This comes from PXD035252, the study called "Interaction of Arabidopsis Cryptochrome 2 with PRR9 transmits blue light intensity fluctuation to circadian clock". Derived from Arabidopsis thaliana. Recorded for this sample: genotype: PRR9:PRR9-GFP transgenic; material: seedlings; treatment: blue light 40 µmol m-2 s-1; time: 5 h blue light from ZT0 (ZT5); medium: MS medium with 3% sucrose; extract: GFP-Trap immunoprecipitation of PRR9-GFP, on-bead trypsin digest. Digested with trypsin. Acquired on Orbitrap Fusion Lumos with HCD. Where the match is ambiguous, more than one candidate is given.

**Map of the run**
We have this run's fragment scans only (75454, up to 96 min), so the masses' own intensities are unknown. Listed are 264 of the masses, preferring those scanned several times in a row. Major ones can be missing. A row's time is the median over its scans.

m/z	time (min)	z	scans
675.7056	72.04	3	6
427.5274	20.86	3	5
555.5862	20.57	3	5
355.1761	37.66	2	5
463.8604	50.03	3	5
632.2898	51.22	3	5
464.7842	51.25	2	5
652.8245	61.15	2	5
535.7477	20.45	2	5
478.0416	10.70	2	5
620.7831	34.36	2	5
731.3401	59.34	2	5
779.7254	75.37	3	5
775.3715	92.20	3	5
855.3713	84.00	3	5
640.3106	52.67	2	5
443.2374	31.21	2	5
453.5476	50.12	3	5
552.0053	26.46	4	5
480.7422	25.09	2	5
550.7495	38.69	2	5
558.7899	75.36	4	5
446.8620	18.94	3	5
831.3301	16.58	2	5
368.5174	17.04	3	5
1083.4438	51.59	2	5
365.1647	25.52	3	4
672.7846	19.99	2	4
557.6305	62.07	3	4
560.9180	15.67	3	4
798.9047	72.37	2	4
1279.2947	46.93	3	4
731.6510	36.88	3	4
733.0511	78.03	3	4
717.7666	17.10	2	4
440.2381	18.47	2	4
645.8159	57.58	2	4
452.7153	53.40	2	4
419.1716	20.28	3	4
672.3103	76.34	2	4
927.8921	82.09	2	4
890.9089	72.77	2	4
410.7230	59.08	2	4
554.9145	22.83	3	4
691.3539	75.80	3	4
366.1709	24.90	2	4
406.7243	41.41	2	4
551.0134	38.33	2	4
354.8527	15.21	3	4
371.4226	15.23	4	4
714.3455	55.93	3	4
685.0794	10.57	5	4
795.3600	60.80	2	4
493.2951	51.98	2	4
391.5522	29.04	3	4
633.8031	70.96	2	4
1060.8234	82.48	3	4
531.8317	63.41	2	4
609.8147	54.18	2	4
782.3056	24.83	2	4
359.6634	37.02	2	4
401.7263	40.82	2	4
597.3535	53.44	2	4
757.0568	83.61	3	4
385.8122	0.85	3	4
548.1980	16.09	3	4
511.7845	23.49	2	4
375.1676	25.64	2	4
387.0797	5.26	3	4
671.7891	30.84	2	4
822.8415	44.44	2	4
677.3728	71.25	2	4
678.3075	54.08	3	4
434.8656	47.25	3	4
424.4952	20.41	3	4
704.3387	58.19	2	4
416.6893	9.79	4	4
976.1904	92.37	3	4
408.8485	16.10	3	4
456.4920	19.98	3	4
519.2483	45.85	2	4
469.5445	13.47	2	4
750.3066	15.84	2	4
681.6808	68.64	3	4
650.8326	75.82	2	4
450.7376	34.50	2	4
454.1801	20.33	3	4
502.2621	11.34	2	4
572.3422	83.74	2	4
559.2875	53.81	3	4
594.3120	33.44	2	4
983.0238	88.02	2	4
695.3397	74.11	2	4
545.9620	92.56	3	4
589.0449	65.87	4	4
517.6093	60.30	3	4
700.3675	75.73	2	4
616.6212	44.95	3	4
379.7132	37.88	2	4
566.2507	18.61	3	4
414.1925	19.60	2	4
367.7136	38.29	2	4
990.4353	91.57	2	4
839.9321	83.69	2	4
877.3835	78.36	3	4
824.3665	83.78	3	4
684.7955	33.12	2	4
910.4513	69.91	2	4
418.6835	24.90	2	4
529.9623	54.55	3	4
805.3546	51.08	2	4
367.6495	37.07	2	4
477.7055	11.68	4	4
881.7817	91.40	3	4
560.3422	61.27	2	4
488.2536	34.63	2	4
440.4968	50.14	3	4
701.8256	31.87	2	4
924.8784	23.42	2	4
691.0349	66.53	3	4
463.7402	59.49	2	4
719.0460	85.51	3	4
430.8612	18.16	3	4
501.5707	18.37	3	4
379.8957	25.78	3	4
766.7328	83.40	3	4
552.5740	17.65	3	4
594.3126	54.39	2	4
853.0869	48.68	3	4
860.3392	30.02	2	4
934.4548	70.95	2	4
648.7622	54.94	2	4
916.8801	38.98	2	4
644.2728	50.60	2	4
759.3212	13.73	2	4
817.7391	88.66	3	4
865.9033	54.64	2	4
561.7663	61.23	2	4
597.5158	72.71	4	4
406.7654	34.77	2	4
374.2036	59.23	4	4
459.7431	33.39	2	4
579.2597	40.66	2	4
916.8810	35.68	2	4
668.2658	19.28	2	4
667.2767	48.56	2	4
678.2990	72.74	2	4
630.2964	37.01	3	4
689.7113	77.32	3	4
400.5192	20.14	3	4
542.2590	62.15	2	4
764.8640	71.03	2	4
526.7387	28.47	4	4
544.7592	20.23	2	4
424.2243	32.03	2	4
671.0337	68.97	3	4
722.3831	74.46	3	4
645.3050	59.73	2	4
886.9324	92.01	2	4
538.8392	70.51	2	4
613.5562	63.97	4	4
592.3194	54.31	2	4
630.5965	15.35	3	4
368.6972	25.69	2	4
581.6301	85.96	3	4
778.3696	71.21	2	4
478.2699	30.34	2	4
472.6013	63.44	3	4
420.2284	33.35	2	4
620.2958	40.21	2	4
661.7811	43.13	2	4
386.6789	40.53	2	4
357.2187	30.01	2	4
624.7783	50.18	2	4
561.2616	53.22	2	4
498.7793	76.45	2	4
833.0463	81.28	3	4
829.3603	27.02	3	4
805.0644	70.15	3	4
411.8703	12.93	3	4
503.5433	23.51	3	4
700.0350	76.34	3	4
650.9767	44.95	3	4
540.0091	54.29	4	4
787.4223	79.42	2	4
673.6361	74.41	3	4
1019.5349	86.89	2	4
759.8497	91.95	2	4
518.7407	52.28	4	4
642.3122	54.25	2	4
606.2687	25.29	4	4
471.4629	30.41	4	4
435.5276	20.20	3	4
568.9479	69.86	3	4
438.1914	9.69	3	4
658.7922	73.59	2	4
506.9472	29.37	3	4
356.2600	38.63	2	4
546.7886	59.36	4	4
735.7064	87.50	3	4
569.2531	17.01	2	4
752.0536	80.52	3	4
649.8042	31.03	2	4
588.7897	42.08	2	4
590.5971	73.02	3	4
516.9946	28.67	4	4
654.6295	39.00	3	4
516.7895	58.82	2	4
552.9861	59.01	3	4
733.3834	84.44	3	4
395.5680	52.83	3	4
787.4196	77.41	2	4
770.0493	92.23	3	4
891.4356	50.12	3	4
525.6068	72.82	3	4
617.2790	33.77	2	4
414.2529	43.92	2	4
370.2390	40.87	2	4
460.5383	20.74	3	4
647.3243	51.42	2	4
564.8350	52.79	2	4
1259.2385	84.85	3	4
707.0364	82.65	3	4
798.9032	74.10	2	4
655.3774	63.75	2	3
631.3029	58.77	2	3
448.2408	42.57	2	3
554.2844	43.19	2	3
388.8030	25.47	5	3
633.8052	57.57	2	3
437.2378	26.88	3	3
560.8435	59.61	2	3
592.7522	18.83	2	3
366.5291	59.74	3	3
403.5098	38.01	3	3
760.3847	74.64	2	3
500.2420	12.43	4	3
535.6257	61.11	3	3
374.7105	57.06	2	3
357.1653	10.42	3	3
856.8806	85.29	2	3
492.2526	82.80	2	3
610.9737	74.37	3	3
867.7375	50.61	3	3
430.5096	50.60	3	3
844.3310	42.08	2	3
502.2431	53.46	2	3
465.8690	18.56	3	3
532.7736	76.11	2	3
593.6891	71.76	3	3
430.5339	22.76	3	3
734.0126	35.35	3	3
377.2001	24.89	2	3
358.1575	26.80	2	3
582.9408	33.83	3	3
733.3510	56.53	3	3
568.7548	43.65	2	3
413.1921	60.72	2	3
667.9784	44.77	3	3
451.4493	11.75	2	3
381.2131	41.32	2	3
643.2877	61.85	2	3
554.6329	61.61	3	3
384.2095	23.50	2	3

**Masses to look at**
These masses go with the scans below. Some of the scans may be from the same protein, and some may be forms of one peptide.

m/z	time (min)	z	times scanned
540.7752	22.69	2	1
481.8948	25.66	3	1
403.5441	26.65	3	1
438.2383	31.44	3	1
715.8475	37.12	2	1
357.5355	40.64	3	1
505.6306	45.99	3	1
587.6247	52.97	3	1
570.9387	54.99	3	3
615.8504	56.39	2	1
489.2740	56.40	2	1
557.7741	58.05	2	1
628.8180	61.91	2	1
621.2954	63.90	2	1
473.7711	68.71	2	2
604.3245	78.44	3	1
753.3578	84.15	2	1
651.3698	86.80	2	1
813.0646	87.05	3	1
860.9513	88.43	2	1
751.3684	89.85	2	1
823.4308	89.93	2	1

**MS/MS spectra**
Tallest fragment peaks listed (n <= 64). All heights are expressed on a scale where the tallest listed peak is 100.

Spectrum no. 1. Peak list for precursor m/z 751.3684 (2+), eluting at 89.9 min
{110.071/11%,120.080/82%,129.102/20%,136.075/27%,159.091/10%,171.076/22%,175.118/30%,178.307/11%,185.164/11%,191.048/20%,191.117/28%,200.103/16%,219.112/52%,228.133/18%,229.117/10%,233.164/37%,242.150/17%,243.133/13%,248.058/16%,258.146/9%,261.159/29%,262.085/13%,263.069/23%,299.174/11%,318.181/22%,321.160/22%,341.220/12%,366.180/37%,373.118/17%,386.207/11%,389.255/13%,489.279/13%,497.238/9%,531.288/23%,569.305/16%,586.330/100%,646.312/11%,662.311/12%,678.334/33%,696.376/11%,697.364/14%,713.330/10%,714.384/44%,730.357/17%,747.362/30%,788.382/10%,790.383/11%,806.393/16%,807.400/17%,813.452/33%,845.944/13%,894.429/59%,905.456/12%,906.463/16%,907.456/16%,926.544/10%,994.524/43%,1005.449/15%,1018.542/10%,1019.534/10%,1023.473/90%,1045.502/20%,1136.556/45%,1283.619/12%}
Potential peptides: {"FAFIEFTDEVGAR": 0.99}
Source protein: Polyadenylate-binding protein-interacting protein 12 (CID12, Q9S7N9)
Peaks accounted for: 120.080: F immonium, 175.118: y1, 191.117: a2, 219.112: b2, 228.133: VGA internal, 366.180: b3, 531.288: y5, 646.312: y6, 747.362: y7, 894.429: y8, 1005.449: y9-H2O, 1023.473: y9, 1136.556: y10, 1283.619: y11

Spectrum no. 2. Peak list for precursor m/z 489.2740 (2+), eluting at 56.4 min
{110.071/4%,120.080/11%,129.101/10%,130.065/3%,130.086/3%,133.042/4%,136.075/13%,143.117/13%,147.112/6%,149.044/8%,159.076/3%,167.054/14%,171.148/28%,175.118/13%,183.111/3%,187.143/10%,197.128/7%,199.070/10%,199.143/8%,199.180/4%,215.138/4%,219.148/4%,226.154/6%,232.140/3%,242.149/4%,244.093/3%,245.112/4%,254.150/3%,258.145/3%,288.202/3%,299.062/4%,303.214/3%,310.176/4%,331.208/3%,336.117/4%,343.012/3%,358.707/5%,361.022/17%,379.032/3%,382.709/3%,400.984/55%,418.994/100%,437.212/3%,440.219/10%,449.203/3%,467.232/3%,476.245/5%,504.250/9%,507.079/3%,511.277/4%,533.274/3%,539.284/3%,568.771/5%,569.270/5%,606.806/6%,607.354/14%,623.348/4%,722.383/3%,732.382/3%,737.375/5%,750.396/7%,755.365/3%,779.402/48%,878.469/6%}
Potential peptides: {"VVGDYLVGR": 0.99}
Source protein: Serine/threonine-protein kinase ATG1c (ATG1C, F4IRW0)
Peaks accounted for: 136.075: Y immonium, 171.148: a2, 175.118: y1, 199.143: b2, 232.140: y2, 331.208: y3, 336.117: GDY internal, 449.203: GDYL internal, 607.354: y5, 722.383: y6, 779.402: y7, 878.469: y8

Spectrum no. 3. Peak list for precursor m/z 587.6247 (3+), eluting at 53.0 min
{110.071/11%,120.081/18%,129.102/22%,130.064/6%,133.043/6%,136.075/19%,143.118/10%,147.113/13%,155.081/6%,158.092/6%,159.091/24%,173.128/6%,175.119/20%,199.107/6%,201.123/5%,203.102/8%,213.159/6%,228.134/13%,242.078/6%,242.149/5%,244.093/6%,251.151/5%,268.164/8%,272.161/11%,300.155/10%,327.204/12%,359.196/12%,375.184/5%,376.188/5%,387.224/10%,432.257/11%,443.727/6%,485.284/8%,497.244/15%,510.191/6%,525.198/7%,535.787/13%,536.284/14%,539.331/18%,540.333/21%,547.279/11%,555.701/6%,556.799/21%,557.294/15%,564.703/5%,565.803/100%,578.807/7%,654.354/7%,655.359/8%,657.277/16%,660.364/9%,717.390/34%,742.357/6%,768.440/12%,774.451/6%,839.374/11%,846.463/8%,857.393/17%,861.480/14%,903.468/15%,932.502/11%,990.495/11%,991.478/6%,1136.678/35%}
Potential peptides: {"RNPEC(cam)LSWGIDKER via the M+1 peak": 0.99}
Source protein: Beta-amylase 7 (BAM7, O80831)
Peaks accounted for: 133.043: C(cam) immonium, 158.092: y1-NH3, 159.091: W immonium, 175.119: y1, 359.196: y6^2+, 432.257: y3, 443.727: y7-NH3^2+, 497.244: b4, 547.279: y4, 657.277: b5, 660.364: y5, 717.390: y6, 839.374: b7-H2O, 857.393: b7, 903.468: y7, 990.495: y8

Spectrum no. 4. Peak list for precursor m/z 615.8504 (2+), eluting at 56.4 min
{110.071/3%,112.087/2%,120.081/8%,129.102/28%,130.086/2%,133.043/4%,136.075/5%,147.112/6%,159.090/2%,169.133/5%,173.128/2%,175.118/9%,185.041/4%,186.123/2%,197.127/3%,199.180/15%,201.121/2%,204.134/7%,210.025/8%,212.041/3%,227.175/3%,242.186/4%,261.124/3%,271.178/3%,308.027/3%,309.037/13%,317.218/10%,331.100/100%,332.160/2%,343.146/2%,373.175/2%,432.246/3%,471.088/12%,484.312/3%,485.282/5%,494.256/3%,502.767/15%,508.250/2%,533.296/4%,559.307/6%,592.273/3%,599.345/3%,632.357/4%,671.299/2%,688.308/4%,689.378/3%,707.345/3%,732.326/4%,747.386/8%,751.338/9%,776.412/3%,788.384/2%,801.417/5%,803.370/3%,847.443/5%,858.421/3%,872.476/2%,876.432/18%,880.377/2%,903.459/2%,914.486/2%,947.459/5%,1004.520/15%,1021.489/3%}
Potential peptides: {"ILKEDVTDLGK": 0.99}
Source protein: Large ribosomal subunit protein bL9c (RPL9, P25864)
Peaks accounted for: 129.102: y1-H2O, 130.086: y1-NH3, 147.112: y1, 186.123: y2-H2O, 199.180: a2, 204.134: y2, 227.175: b2, 317.218: y3, 432.246: y4, 484.312: b4, 494.256: y9-NH3^2+, 502.767: y9^2+, 533.296: y5, 559.307: y10^2+, 599.345: b5, 632.357: y6, 747.386: y7, 858.421: y8-H2O, 876.432: y8, 914.486: b8, 1004.520: y9

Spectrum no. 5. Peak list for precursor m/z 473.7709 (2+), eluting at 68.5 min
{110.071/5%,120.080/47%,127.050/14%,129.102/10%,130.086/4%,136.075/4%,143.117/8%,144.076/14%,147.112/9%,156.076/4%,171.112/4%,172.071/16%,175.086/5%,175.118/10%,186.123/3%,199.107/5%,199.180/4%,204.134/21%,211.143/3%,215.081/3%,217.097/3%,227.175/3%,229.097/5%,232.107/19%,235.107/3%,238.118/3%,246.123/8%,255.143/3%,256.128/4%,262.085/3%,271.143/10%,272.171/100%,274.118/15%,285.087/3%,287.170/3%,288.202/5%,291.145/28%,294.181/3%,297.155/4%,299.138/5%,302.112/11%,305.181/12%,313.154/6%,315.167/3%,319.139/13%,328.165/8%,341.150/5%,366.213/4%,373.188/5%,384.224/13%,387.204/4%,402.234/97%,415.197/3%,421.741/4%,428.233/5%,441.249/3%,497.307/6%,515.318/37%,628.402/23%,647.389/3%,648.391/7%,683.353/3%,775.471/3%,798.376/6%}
Potential peptides: {"(cam)-NFLLPTGK": 0.85}
Source protein: Large ribosomal subunit protein bL9c (RPL9, P25864)
Peaks accounted for: 120.080: F immonium, 129.102: y1-H2O, 130.086: y1-NH3, 144.076: a1, 147.112: y1, 171.112: PT-CO internal, 172.071: b1, 186.123: y2-H2O, 199.107: PT internal, 199.180: LL-CO internal, 204.134: y2, 211.143: LP internal, 227.175: LL internal, 238.118: PTG-H2O internal, 256.128: PTG internal, 287.170: y3-H2O, 291.145: a2, 302.112: b2-NH3, 305.181: y3, 319.139: b2, 384.224: y4-H2O, 402.234: y4, 415.197: b3-NH3, 497.307: y5-H2O, 515.318: y5, 628.402: y6, 775.471: y7

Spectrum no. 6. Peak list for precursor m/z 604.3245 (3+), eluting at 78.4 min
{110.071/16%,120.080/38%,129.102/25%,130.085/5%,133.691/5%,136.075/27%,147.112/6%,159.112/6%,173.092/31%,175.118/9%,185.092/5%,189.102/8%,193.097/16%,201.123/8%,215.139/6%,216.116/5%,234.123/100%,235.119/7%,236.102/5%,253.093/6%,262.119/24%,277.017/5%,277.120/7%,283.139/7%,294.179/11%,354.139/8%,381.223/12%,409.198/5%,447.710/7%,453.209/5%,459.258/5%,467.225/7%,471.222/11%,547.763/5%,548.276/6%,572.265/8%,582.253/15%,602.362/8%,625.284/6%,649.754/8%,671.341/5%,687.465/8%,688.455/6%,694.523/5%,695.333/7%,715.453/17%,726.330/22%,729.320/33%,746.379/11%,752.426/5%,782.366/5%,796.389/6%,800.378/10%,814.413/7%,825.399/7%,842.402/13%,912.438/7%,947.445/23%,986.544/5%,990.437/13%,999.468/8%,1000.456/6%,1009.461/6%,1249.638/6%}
Potential peptides: {"KIFVGGLPSSVTESDFK": 0.99}
Source protein: RRM domain-containing protein (C24_LOCUS11950, A0A5S9XA36)
Peaks accounted for: 120.080: F immonium, 129.102: y1-H2O, 130.085: y1-NH3, 147.112: y1, 294.179: y2, 447.710: y8-H2O^2+, 602.362: b6, 625.284: y5, 715.453: b7, 726.330: y6, 825.399: y7, 912.438: y8, 999.468: y9

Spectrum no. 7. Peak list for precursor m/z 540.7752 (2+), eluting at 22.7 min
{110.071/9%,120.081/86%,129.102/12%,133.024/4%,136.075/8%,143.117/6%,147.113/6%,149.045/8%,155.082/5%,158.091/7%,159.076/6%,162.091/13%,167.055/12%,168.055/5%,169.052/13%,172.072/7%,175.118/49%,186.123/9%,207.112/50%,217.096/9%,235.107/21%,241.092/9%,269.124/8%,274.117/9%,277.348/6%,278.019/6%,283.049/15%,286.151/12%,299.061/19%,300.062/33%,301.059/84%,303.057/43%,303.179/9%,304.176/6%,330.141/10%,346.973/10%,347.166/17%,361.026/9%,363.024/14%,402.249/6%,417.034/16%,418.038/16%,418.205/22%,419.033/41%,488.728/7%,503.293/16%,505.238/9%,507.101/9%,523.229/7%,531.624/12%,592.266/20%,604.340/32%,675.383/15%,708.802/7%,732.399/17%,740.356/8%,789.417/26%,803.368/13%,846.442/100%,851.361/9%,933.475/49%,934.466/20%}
Potential peptides: {"FSGGGATTVQR": 0.99}
Source protein: Zinc-finger homeodomain protein 9 (ZHD9, Q9LHF0)
Peaks accounted for: 120.081: F immonium, 158.091: y1-NH3, 172.072: GGG internal, 175.118: y1, 207.112: a2, 217.096: b2-H2O, 235.107: b2, 274.117: b3-H2O, 286.151: y2-NH3, 303.179: y2, 402.249: y3, 503.293: y4, 604.340: y5, 675.383: y6, 732.399: y7, 789.417: y8, 846.442: y9, 933.475: y10

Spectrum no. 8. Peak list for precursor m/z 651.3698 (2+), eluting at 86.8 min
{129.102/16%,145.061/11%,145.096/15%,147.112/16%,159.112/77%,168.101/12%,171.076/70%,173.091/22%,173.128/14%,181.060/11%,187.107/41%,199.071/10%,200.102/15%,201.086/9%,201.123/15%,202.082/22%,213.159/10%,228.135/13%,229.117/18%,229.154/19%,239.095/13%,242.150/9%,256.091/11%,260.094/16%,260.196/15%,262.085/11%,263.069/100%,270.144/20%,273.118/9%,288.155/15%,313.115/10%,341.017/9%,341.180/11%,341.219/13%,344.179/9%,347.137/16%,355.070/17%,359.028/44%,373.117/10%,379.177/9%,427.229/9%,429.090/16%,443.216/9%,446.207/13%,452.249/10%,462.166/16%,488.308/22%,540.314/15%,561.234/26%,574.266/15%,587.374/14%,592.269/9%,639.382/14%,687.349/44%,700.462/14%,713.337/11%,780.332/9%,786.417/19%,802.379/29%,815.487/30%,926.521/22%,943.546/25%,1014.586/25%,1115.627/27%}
Potential peptides: {"SVTAQDLVDIIK": 0.99}
Source protein: Large ribosomal subunit protein bL9c (RPL9, P25864)
Peaks accounted for: 129.102: y1-H2O, 147.112: y1, 159.112: a2, 187.107: b2, 260.196: y2, 270.144: b3-H2O, 288.155: b3, 341.180: b4-H2O, 443.216: DLVD internal, 488.308: y4, 587.374: y5, 700.462: y6, 815.487: y7, 926.521: y8-NH3, 943.546: y8, 1014.586: y9, 1115.627: y10

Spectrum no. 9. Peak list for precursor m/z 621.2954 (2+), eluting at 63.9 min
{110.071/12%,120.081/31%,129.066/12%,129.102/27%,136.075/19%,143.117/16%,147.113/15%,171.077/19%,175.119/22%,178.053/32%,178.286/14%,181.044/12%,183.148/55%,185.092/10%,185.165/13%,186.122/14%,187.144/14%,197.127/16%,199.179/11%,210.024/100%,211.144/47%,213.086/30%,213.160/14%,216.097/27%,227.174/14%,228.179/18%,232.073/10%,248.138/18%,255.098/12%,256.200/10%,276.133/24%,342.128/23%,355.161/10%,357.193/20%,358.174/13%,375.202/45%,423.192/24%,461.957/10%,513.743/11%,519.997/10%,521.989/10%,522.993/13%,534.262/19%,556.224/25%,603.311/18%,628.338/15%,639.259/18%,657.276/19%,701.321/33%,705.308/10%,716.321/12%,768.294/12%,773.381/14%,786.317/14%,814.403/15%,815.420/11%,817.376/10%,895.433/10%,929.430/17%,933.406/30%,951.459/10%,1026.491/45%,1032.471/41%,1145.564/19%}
Potential peptides: {"TNPDIYFTDR": 0.98}
Source protein: Beta-amylase 7 (BAM7, O80831)
Peaks accounted for: 120.081: F immonium, 136.075: Y immonium, 175.119: y1, 216.097: b2, 513.743: y8^2+, 701.321: y5, 814.403: y6, 929.430: y7, 1026.491: y8

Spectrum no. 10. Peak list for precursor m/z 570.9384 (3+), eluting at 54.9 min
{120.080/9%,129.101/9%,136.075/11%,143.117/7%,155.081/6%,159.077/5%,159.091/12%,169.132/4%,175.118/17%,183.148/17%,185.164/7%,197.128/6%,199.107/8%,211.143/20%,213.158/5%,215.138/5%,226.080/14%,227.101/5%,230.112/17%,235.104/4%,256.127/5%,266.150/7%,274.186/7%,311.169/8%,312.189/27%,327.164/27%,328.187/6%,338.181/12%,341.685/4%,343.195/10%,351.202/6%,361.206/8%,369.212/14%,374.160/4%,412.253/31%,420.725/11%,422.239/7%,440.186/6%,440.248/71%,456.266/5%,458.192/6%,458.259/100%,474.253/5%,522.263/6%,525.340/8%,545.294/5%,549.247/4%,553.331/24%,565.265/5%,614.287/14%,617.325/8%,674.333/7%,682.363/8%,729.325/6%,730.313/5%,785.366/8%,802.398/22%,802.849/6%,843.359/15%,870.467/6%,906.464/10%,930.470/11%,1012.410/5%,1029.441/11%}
Potential peptides: {"(cam)-KRNPEWNDFEYR": 0.50}
Source protein: NAD(P)H-quinone oxidoreductase subunit H, chloroplastic (ndhH, P56753), if the peptide is right
Peaks accounted for: 120.080: F immonium, 136.075: Y immonium, 159.091: W immonium, 175.118: y1, 338.181: y2, 341.685: b5^2+, 456.266: b3, 565.265: p-NH3^3+, 614.287: y4, 682.363: b5, 729.325: y5, 843.359: y6, 1012.410: y7-NH3, 1029.441: y7

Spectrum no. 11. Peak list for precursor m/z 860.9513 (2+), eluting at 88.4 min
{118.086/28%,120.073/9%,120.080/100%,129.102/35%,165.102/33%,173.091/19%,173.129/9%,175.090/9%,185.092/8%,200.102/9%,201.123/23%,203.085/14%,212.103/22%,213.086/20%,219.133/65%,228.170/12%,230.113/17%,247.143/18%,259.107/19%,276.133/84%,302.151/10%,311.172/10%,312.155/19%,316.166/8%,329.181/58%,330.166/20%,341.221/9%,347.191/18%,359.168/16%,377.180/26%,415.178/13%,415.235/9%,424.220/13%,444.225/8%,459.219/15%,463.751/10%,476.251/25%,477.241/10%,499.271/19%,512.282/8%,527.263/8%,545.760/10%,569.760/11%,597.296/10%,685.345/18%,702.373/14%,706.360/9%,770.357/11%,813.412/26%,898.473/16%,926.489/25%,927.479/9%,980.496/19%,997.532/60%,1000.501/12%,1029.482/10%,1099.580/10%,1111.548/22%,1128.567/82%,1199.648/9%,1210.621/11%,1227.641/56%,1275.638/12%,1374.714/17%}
Potential peptides: {"VKEEAQQLAMVFQTV": 0.99}
Source protein: Large ribosomal subunit protein bL9c (RPL9, P25864)
Peaks accounted for: 118.086: y1, 120.080: F immonium, 175.090: AM-CO internal, 200.102: AQ internal, 201.123: y2-H2O, 203.085: AM internal, 212.103: QT-H2O internal, 219.133: y2, 228.170: b2, 230.113: QT internal, 247.143: VF internal, 276.133: FQ internal, 302.151: AMV internal, 316.166: LAM internal, 329.181: y3-H2O, 330.166: y3-NH3, 347.191: y3, 359.168: FQT-H2O internal, 377.180: FQT internal, 415.235: LAMV internal, 444.225: QLAM internal, 463.751: b8^2+, 476.251: y4-H2O, 477.241: y4-NH3, 499.271: b9^2+, 685.345: b6, 706.360: y6-H2O, 813.412: b7, 926.489: b8, 980.496: b9-NH3, 997.532: b9, 1111.548: b10-NH3, 1128.567: b10, 1199.648: a11, 1210.621: b11-NH3, 1227.641: b11, 1374.714: b12

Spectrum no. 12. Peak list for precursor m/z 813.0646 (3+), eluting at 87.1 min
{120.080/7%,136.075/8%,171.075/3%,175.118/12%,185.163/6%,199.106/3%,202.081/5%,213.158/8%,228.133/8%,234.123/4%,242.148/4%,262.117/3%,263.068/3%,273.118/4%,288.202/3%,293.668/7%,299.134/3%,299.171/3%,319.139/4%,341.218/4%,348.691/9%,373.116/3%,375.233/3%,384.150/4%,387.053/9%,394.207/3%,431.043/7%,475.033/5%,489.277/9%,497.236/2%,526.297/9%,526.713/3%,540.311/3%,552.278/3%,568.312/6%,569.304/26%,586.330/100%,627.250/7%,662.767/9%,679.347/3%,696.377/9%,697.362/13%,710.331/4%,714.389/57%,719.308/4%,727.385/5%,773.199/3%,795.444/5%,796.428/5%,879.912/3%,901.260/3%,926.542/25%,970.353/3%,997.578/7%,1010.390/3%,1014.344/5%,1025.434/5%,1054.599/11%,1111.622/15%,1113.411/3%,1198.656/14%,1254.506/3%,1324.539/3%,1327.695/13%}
Potential peptides: none found

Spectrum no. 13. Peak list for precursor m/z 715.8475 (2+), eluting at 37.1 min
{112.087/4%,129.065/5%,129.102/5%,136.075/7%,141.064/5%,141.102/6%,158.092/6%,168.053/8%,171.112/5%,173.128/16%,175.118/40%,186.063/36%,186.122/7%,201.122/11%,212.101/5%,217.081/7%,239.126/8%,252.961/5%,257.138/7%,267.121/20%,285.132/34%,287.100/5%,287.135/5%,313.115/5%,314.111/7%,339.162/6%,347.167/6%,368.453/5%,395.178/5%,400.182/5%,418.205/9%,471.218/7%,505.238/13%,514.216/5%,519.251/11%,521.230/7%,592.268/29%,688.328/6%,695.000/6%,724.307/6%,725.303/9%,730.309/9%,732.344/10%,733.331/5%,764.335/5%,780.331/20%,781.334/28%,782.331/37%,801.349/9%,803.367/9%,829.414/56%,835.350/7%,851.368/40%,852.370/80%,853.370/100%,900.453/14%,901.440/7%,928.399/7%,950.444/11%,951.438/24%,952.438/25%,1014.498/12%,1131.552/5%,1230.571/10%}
Potential peptides: {"SLSENAPNVGSAER": 0.90}
Source protein: Protein WVD2-like 1 (WDL1, Q8GYX9)
Peaks accounted for: 112.087: R-NH3 immonium, 158.092: y1-NH3, 173.128: a2, 175.118: y1, 201.122: b2, 287.135: y2-NH3, 514.216: b5-NH3, 519.251: y5, 829.414: y8, 900.453: y9, 952.438: b10-NH3, 1014.498: y10, 1230.571: y12

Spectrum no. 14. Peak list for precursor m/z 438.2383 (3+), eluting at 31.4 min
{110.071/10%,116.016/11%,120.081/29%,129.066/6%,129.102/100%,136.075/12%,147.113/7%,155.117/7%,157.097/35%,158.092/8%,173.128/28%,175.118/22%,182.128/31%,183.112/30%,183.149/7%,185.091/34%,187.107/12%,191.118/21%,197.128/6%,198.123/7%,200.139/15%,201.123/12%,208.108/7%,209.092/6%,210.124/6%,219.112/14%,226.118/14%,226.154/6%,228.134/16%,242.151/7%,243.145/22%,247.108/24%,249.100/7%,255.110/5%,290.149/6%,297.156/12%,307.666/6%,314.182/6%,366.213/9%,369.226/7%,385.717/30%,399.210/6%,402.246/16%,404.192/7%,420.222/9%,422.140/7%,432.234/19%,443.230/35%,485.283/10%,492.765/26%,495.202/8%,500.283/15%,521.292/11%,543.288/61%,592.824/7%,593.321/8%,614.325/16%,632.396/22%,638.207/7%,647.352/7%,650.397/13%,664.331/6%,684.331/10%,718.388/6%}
Potential peptides: {"QVTVDRPDVAGR": 0.99}
Source protein: ATP-dependent zinc metalloprotease FTSH 5, chloroplastic (FTSH5, Q9FH02) (or a close relative)
Peaks accounted for: 158.092: y1-NH3, 175.118: y1, 200.139: a2, 210.124: b2-H2O, 228.134: b2, 307.666: y6^2+, 385.717: y7^2+, 402.246: y4, 432.234: p-H2O^3+, 443.230: y8^2+, 492.765: y9^2+, 592.824: y11^2+, 593.321: y11^2+ isotope, 614.325: y6

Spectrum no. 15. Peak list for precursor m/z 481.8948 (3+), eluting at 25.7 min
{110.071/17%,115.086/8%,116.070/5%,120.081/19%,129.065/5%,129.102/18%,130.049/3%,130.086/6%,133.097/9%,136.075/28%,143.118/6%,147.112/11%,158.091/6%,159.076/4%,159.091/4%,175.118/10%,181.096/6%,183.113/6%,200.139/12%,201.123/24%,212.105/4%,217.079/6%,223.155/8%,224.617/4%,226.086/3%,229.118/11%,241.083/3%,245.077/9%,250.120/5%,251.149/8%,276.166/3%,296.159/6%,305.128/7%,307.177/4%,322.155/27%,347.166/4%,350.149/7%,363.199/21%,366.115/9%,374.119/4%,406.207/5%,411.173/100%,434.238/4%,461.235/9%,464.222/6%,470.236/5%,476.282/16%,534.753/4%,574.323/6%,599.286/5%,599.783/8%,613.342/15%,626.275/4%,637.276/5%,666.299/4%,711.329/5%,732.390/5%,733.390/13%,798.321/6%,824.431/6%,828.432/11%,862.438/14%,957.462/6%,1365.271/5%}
Potential peptides: {"LDEEENTHISTR": 0.99}
Source protein: Probable leucine-rich repeat receptor-like serine/threonine-protein kinase At3g14840 (LRR-RLK, C0LGN2) (or a close relative)
Peaks accounted for: 110.071: H immonium, 158.091: y1-NH3, 175.118: y1, 201.123: a2, 229.118: b2, 276.166: y2, 307.177: y5^2+, 363.199: y3, 374.119: DEE internal, 406.207: y7-NH3^2+, 470.236: y8-H2O^2+, 476.282: y4, 534.753: y9-H2O^2+, 613.342: y5, 626.275: b11-H2O^2+, 828.432: y7

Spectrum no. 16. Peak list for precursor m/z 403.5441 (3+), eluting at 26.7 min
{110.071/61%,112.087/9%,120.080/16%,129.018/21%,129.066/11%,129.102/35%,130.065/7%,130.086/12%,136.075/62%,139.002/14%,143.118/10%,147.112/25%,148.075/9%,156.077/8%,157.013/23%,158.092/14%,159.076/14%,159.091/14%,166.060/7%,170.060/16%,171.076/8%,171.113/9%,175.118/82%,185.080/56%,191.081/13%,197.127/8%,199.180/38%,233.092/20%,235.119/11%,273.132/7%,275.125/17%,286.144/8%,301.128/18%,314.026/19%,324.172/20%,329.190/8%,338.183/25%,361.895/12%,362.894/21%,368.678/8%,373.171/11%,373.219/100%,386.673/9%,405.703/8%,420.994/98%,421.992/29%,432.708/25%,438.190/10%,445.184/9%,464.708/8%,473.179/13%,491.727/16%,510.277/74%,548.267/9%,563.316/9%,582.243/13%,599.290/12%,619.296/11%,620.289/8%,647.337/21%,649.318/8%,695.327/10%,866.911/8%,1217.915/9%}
Potential peptides: {"LLGDYHHPTR": 0.99}
Source protein: Polyadenylate-binding protein-interacting protein 12 (CID12, Q9S7N9)
Peaks accounted for: 110.071: H immonium, 112.087: R-NH3 immonium, 136.075: Y immonium, 158.092: y1-NH3, 175.118: y1, 199.180: a2, 324.172: y5^2+, 373.219: y3, 405.703: y6^2+, 438.190: YHH internal, 473.179: GDYH internal, 491.727: y8^2+, 510.277: y4, 548.267: y9^2+, 647.337: y5

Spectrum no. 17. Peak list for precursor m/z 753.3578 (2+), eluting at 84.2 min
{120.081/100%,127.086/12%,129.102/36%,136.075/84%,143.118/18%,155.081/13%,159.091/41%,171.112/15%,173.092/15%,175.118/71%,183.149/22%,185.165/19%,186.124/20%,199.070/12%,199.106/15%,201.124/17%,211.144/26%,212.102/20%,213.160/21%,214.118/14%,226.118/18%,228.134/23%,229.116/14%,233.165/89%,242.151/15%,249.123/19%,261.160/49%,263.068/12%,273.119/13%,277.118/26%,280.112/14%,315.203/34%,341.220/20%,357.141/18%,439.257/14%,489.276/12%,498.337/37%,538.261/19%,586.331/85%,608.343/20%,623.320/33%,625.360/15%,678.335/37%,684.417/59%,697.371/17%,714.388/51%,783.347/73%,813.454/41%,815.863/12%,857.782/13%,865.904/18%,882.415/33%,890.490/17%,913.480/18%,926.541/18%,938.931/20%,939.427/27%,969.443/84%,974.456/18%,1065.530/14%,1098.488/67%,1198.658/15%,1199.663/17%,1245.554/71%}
Potential peptides: {"LFFESVC(cam)GEVYR": 0.99}
Source protein: Polyadenylate-binding protein-interacting protein 12 (CID12, Q9S7N9)
Peaks accounted for: 120.081: F immonium, 136.075: Y immonium, 175.118: y1, 233.165: a2, 261.160: b2, 623.320: y5, 783.347: y6, 882.415: y7, 969.443: y8, 1098.488: y9, 1245.554: y10

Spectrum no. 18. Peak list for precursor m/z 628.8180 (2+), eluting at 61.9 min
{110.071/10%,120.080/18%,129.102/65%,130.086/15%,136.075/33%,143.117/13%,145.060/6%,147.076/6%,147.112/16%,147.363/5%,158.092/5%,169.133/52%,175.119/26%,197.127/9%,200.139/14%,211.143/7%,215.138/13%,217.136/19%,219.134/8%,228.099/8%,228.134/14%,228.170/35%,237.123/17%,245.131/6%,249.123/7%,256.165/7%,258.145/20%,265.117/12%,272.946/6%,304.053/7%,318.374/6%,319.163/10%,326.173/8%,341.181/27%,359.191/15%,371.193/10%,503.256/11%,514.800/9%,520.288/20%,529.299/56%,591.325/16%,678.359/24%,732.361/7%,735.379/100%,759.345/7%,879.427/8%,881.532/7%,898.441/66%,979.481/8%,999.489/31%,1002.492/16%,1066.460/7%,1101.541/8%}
Potential peptides: {"SGLTYGSAPTFR": 0.99}
Source protein: Protein WVD2-like 1 (WDL1, Q8GYX9)
Peaks accounted for: 120.080: F immonium, 136.075: Y immonium, 145.060: b2, 158.092: y1-NH3, 175.119: y1, 197.127: LT-H2O internal, 215.138: LT internal, 237.123: TY-CO internal, 249.123: TF internal, 258.145: b3, 265.117: TY internal, 341.181: b4-H2O, 359.191: b4, 503.256: y4-NH3, 520.288: y4, 591.325: y5, 678.359: y6, 735.379: y7, 898.441: y8, 999.489: y9

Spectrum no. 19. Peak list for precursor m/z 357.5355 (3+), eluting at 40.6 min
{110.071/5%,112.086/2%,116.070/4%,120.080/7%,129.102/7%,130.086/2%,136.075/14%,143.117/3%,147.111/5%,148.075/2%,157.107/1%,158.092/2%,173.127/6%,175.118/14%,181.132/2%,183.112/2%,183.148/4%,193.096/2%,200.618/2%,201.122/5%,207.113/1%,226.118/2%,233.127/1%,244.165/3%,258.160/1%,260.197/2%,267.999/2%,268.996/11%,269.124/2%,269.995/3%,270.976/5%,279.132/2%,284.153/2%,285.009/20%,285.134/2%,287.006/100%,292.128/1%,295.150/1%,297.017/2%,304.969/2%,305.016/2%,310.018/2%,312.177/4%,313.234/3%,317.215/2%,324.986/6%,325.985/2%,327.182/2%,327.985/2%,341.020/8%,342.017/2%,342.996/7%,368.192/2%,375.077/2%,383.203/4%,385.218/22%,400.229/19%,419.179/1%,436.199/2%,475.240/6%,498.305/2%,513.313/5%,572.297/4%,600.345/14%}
Potential peptides: {"RLDIPYHR via the M+1 peak": 0.99}
Source protein: Pentatricopeptide repeat-containing protein MRL1, chloroplastic (MRL1, Q0WLC6)
Peaks accounted for: 110.071: H immonium, 112.086: R-NH3 immonium, 136.075: Y immonium, 157.107: y1-H2O, 158.092: y1-NH3, 175.118: y1, 295.150: y2-NH3, 312.177: y2, 368.192: b3-NH3, 385.218: b3, 475.240: y3, 498.305: b4, 572.297: y4

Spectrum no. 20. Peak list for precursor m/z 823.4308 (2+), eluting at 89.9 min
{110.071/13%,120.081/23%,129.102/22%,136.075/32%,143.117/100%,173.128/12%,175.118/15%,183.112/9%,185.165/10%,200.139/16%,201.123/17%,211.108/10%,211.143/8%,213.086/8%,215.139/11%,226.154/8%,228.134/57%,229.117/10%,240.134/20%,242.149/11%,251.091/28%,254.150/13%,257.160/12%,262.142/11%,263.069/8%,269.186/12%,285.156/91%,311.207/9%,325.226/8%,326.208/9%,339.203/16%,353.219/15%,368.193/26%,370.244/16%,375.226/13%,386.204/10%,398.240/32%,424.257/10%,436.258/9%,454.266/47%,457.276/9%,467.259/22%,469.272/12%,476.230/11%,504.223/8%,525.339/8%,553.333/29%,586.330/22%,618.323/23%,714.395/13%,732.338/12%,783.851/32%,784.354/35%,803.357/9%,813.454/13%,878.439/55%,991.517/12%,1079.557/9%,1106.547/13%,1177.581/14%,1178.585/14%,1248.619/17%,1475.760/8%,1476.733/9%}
Potential peptides: {"(cam)-IGGIAADLPYGWIDK": 0.85}
Source protein: NAD(P)H-quinone oxidoreductase subunit H, chloroplastic (ndhH, P56753)
Peaks accounted for: 129.102: y1-H2O, 136.075: Y immonium, 143.117: a1, 200.139: a2, 201.123: DL-CO internal, 211.143: LP internal, 228.134: b2, 229.117: DL internal, 242.149: GIA internal, 257.160: a3, 262.142: y2, 285.156: b3, 370.244: a4, 375.226: y3, 398.240: b4, 469.272: b5, 504.223: PYGW internal, 618.323: y5, 732.338: PYGWID internal, 878.439: y7, 991.517: y8, 1106.547: y9, 1177.581: y10, 1178.585: y10 isotope, 1248.619: y11, 1475.760: y14

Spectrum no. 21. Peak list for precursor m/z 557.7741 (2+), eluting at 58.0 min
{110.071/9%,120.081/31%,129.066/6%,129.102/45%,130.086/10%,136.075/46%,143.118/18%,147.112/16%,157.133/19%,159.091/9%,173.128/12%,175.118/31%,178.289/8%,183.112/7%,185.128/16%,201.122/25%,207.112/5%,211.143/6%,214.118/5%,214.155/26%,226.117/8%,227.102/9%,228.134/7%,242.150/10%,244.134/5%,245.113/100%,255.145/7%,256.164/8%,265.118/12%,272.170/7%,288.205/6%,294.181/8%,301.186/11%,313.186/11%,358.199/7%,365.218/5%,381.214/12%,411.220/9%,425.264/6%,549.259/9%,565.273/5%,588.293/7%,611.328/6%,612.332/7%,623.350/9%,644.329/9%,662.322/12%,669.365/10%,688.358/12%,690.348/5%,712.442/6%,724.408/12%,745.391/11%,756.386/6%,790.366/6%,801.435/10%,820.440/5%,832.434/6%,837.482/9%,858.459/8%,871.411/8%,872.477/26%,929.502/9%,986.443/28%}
Potential peptides: {"KDDFEVSFK": 0.99}
Source protein: Pentatricopeptide repeat-containing protein MRL1, chloroplastic (MRL1, Q0WLC6)
Peaks accounted for: 120.081: F immonium, 129.102: y1-H2O, 130.086: y1-NH3, 147.112: y1, 226.117: b2-H2O, 227.102: b2-NH3, 294.181: y2, 381.214: y3, 549.259: p-NH3^2+, 756.386: y6, 871.411: y7, 986.443: y8

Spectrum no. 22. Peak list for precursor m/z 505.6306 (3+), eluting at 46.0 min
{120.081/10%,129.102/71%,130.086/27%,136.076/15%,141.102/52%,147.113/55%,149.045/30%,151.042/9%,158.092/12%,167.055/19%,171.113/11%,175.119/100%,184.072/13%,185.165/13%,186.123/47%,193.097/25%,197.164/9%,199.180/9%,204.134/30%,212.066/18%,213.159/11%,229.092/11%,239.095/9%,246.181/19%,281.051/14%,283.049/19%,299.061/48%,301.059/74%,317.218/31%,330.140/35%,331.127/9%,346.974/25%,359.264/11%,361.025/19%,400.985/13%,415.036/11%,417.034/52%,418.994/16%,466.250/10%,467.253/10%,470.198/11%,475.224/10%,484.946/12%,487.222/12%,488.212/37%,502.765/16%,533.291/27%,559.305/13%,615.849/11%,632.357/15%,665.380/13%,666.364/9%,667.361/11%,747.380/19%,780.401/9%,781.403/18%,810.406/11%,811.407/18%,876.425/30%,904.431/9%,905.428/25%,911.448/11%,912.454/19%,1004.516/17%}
Compared with scan 4, the neutral mass is about 284.18 Da heavier. Shared peaks include that scan's y3, y5, y6, y7, y8, y9, y9^2+ and y10^2+.
Potential peptides: {"(cam)-KVILKEDVTDLGK": 0.85}
Source protein: Large ribosomal subunit protein bL9c (RPL9, P25864)
Peaks accounted for: 129.102: y1-H2O, 130.086: y1-NH3, 147.113: y1, 186.123: b1, 204.134: y2, 317.218: y3, 502.765: y9^2+, 533.291: y5, 559.305: y10^2+, 615.849: y11^2+, 632.357: y6, 665.380: y12^2+, 747.380: y7, 876.425: y8, 1004.516: y9

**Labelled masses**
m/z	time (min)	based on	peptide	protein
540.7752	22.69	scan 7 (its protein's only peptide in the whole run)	FSGGGATTVQR	ZHD9 (rests on one peptide)
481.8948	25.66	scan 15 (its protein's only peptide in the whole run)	LDEEENTHISTR	LRR-RLK (or a close relative) (rests on one peptide)
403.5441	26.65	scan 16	LLGDYHHPTR	CID12
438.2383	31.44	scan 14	QVTVDRPDVAGR	FTSH5 (or a close relative)
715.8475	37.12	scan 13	SLSENAPNVGSAER	WDL1
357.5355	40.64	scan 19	RLDIPYHR via the M+1 peak	MRL1
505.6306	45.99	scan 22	(cam)-KVILKEDVTDLGK	RPL9
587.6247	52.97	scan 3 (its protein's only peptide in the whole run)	RNPEC(cam)LSWGIDKER via the M+1 peak	BAM7 (rests on one peptide)
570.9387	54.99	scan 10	(cam)-KRNPEWNDFEYR (only a guess)	ndhH, if the peptide is right
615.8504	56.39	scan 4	ILKEDVTDLGK	RPL9
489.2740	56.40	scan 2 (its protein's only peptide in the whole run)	VVGDYLVGR	ATG1C (rests on one peptide)
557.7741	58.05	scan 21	KDDFEVSFK	MRL1
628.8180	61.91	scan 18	SGLTYGSAPTFR	WDL1
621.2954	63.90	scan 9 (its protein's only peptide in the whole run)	TNPDIYFTDR	BAM7 (rests on one peptide)
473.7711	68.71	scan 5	(cam)-NFLLPTGK	RPL9
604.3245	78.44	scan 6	KIFVGGLPSSVTESDFK	RRM domain-containing protein (A0A5S9XA36)
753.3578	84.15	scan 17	LFFESVC(cam)GEVYR	CID12
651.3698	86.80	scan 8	SVTAQDLVDIIK	RPL9
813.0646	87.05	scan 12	unknown	-
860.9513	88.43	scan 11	VKEEAQQLAMVFQTV	RPL9
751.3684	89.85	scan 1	FAFIEFTDEVGAR	CID12
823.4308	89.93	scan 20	(cam)-IGGIAADLPYGWIDK	ndhH

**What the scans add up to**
- Scans 1, 16 and 17: 3 peptides of Polyadenylate-binding protein-interacting protein 12 (CID12, Q9S7N9). These scans cover residues 191-203, 265-276 and 279-288 of its 336 residues.
- Scans 3 and 9: 2 peptides of Beta-amylase 7 (BAM7, O80831). These scans cover residues 353-362 and 366-379 of its 691 residues.
- Scans 4, 5, 8, 11 and 22: 5 peptides of Large ribosomal subunit protein bL9c (RPL9, P25864). These scans cover residues 51-63, 77-84, 110-124 and 142-153 of its 197 residues.
- Scans 13 and 18: 2 peptides of Protein WVD2-like 1 (WDL1, Q8GYX9). These scans cover residues 46-59 and 118-129 of its 286 residues.
- Scans 19 and 21: 2 peptides of Pentatricopeptide repeat-containing protein MRL1, chloroplastic (MRL1, Q0WLC6). These scans cover residues 797-805 and 1024-1031 of its 1089 residues.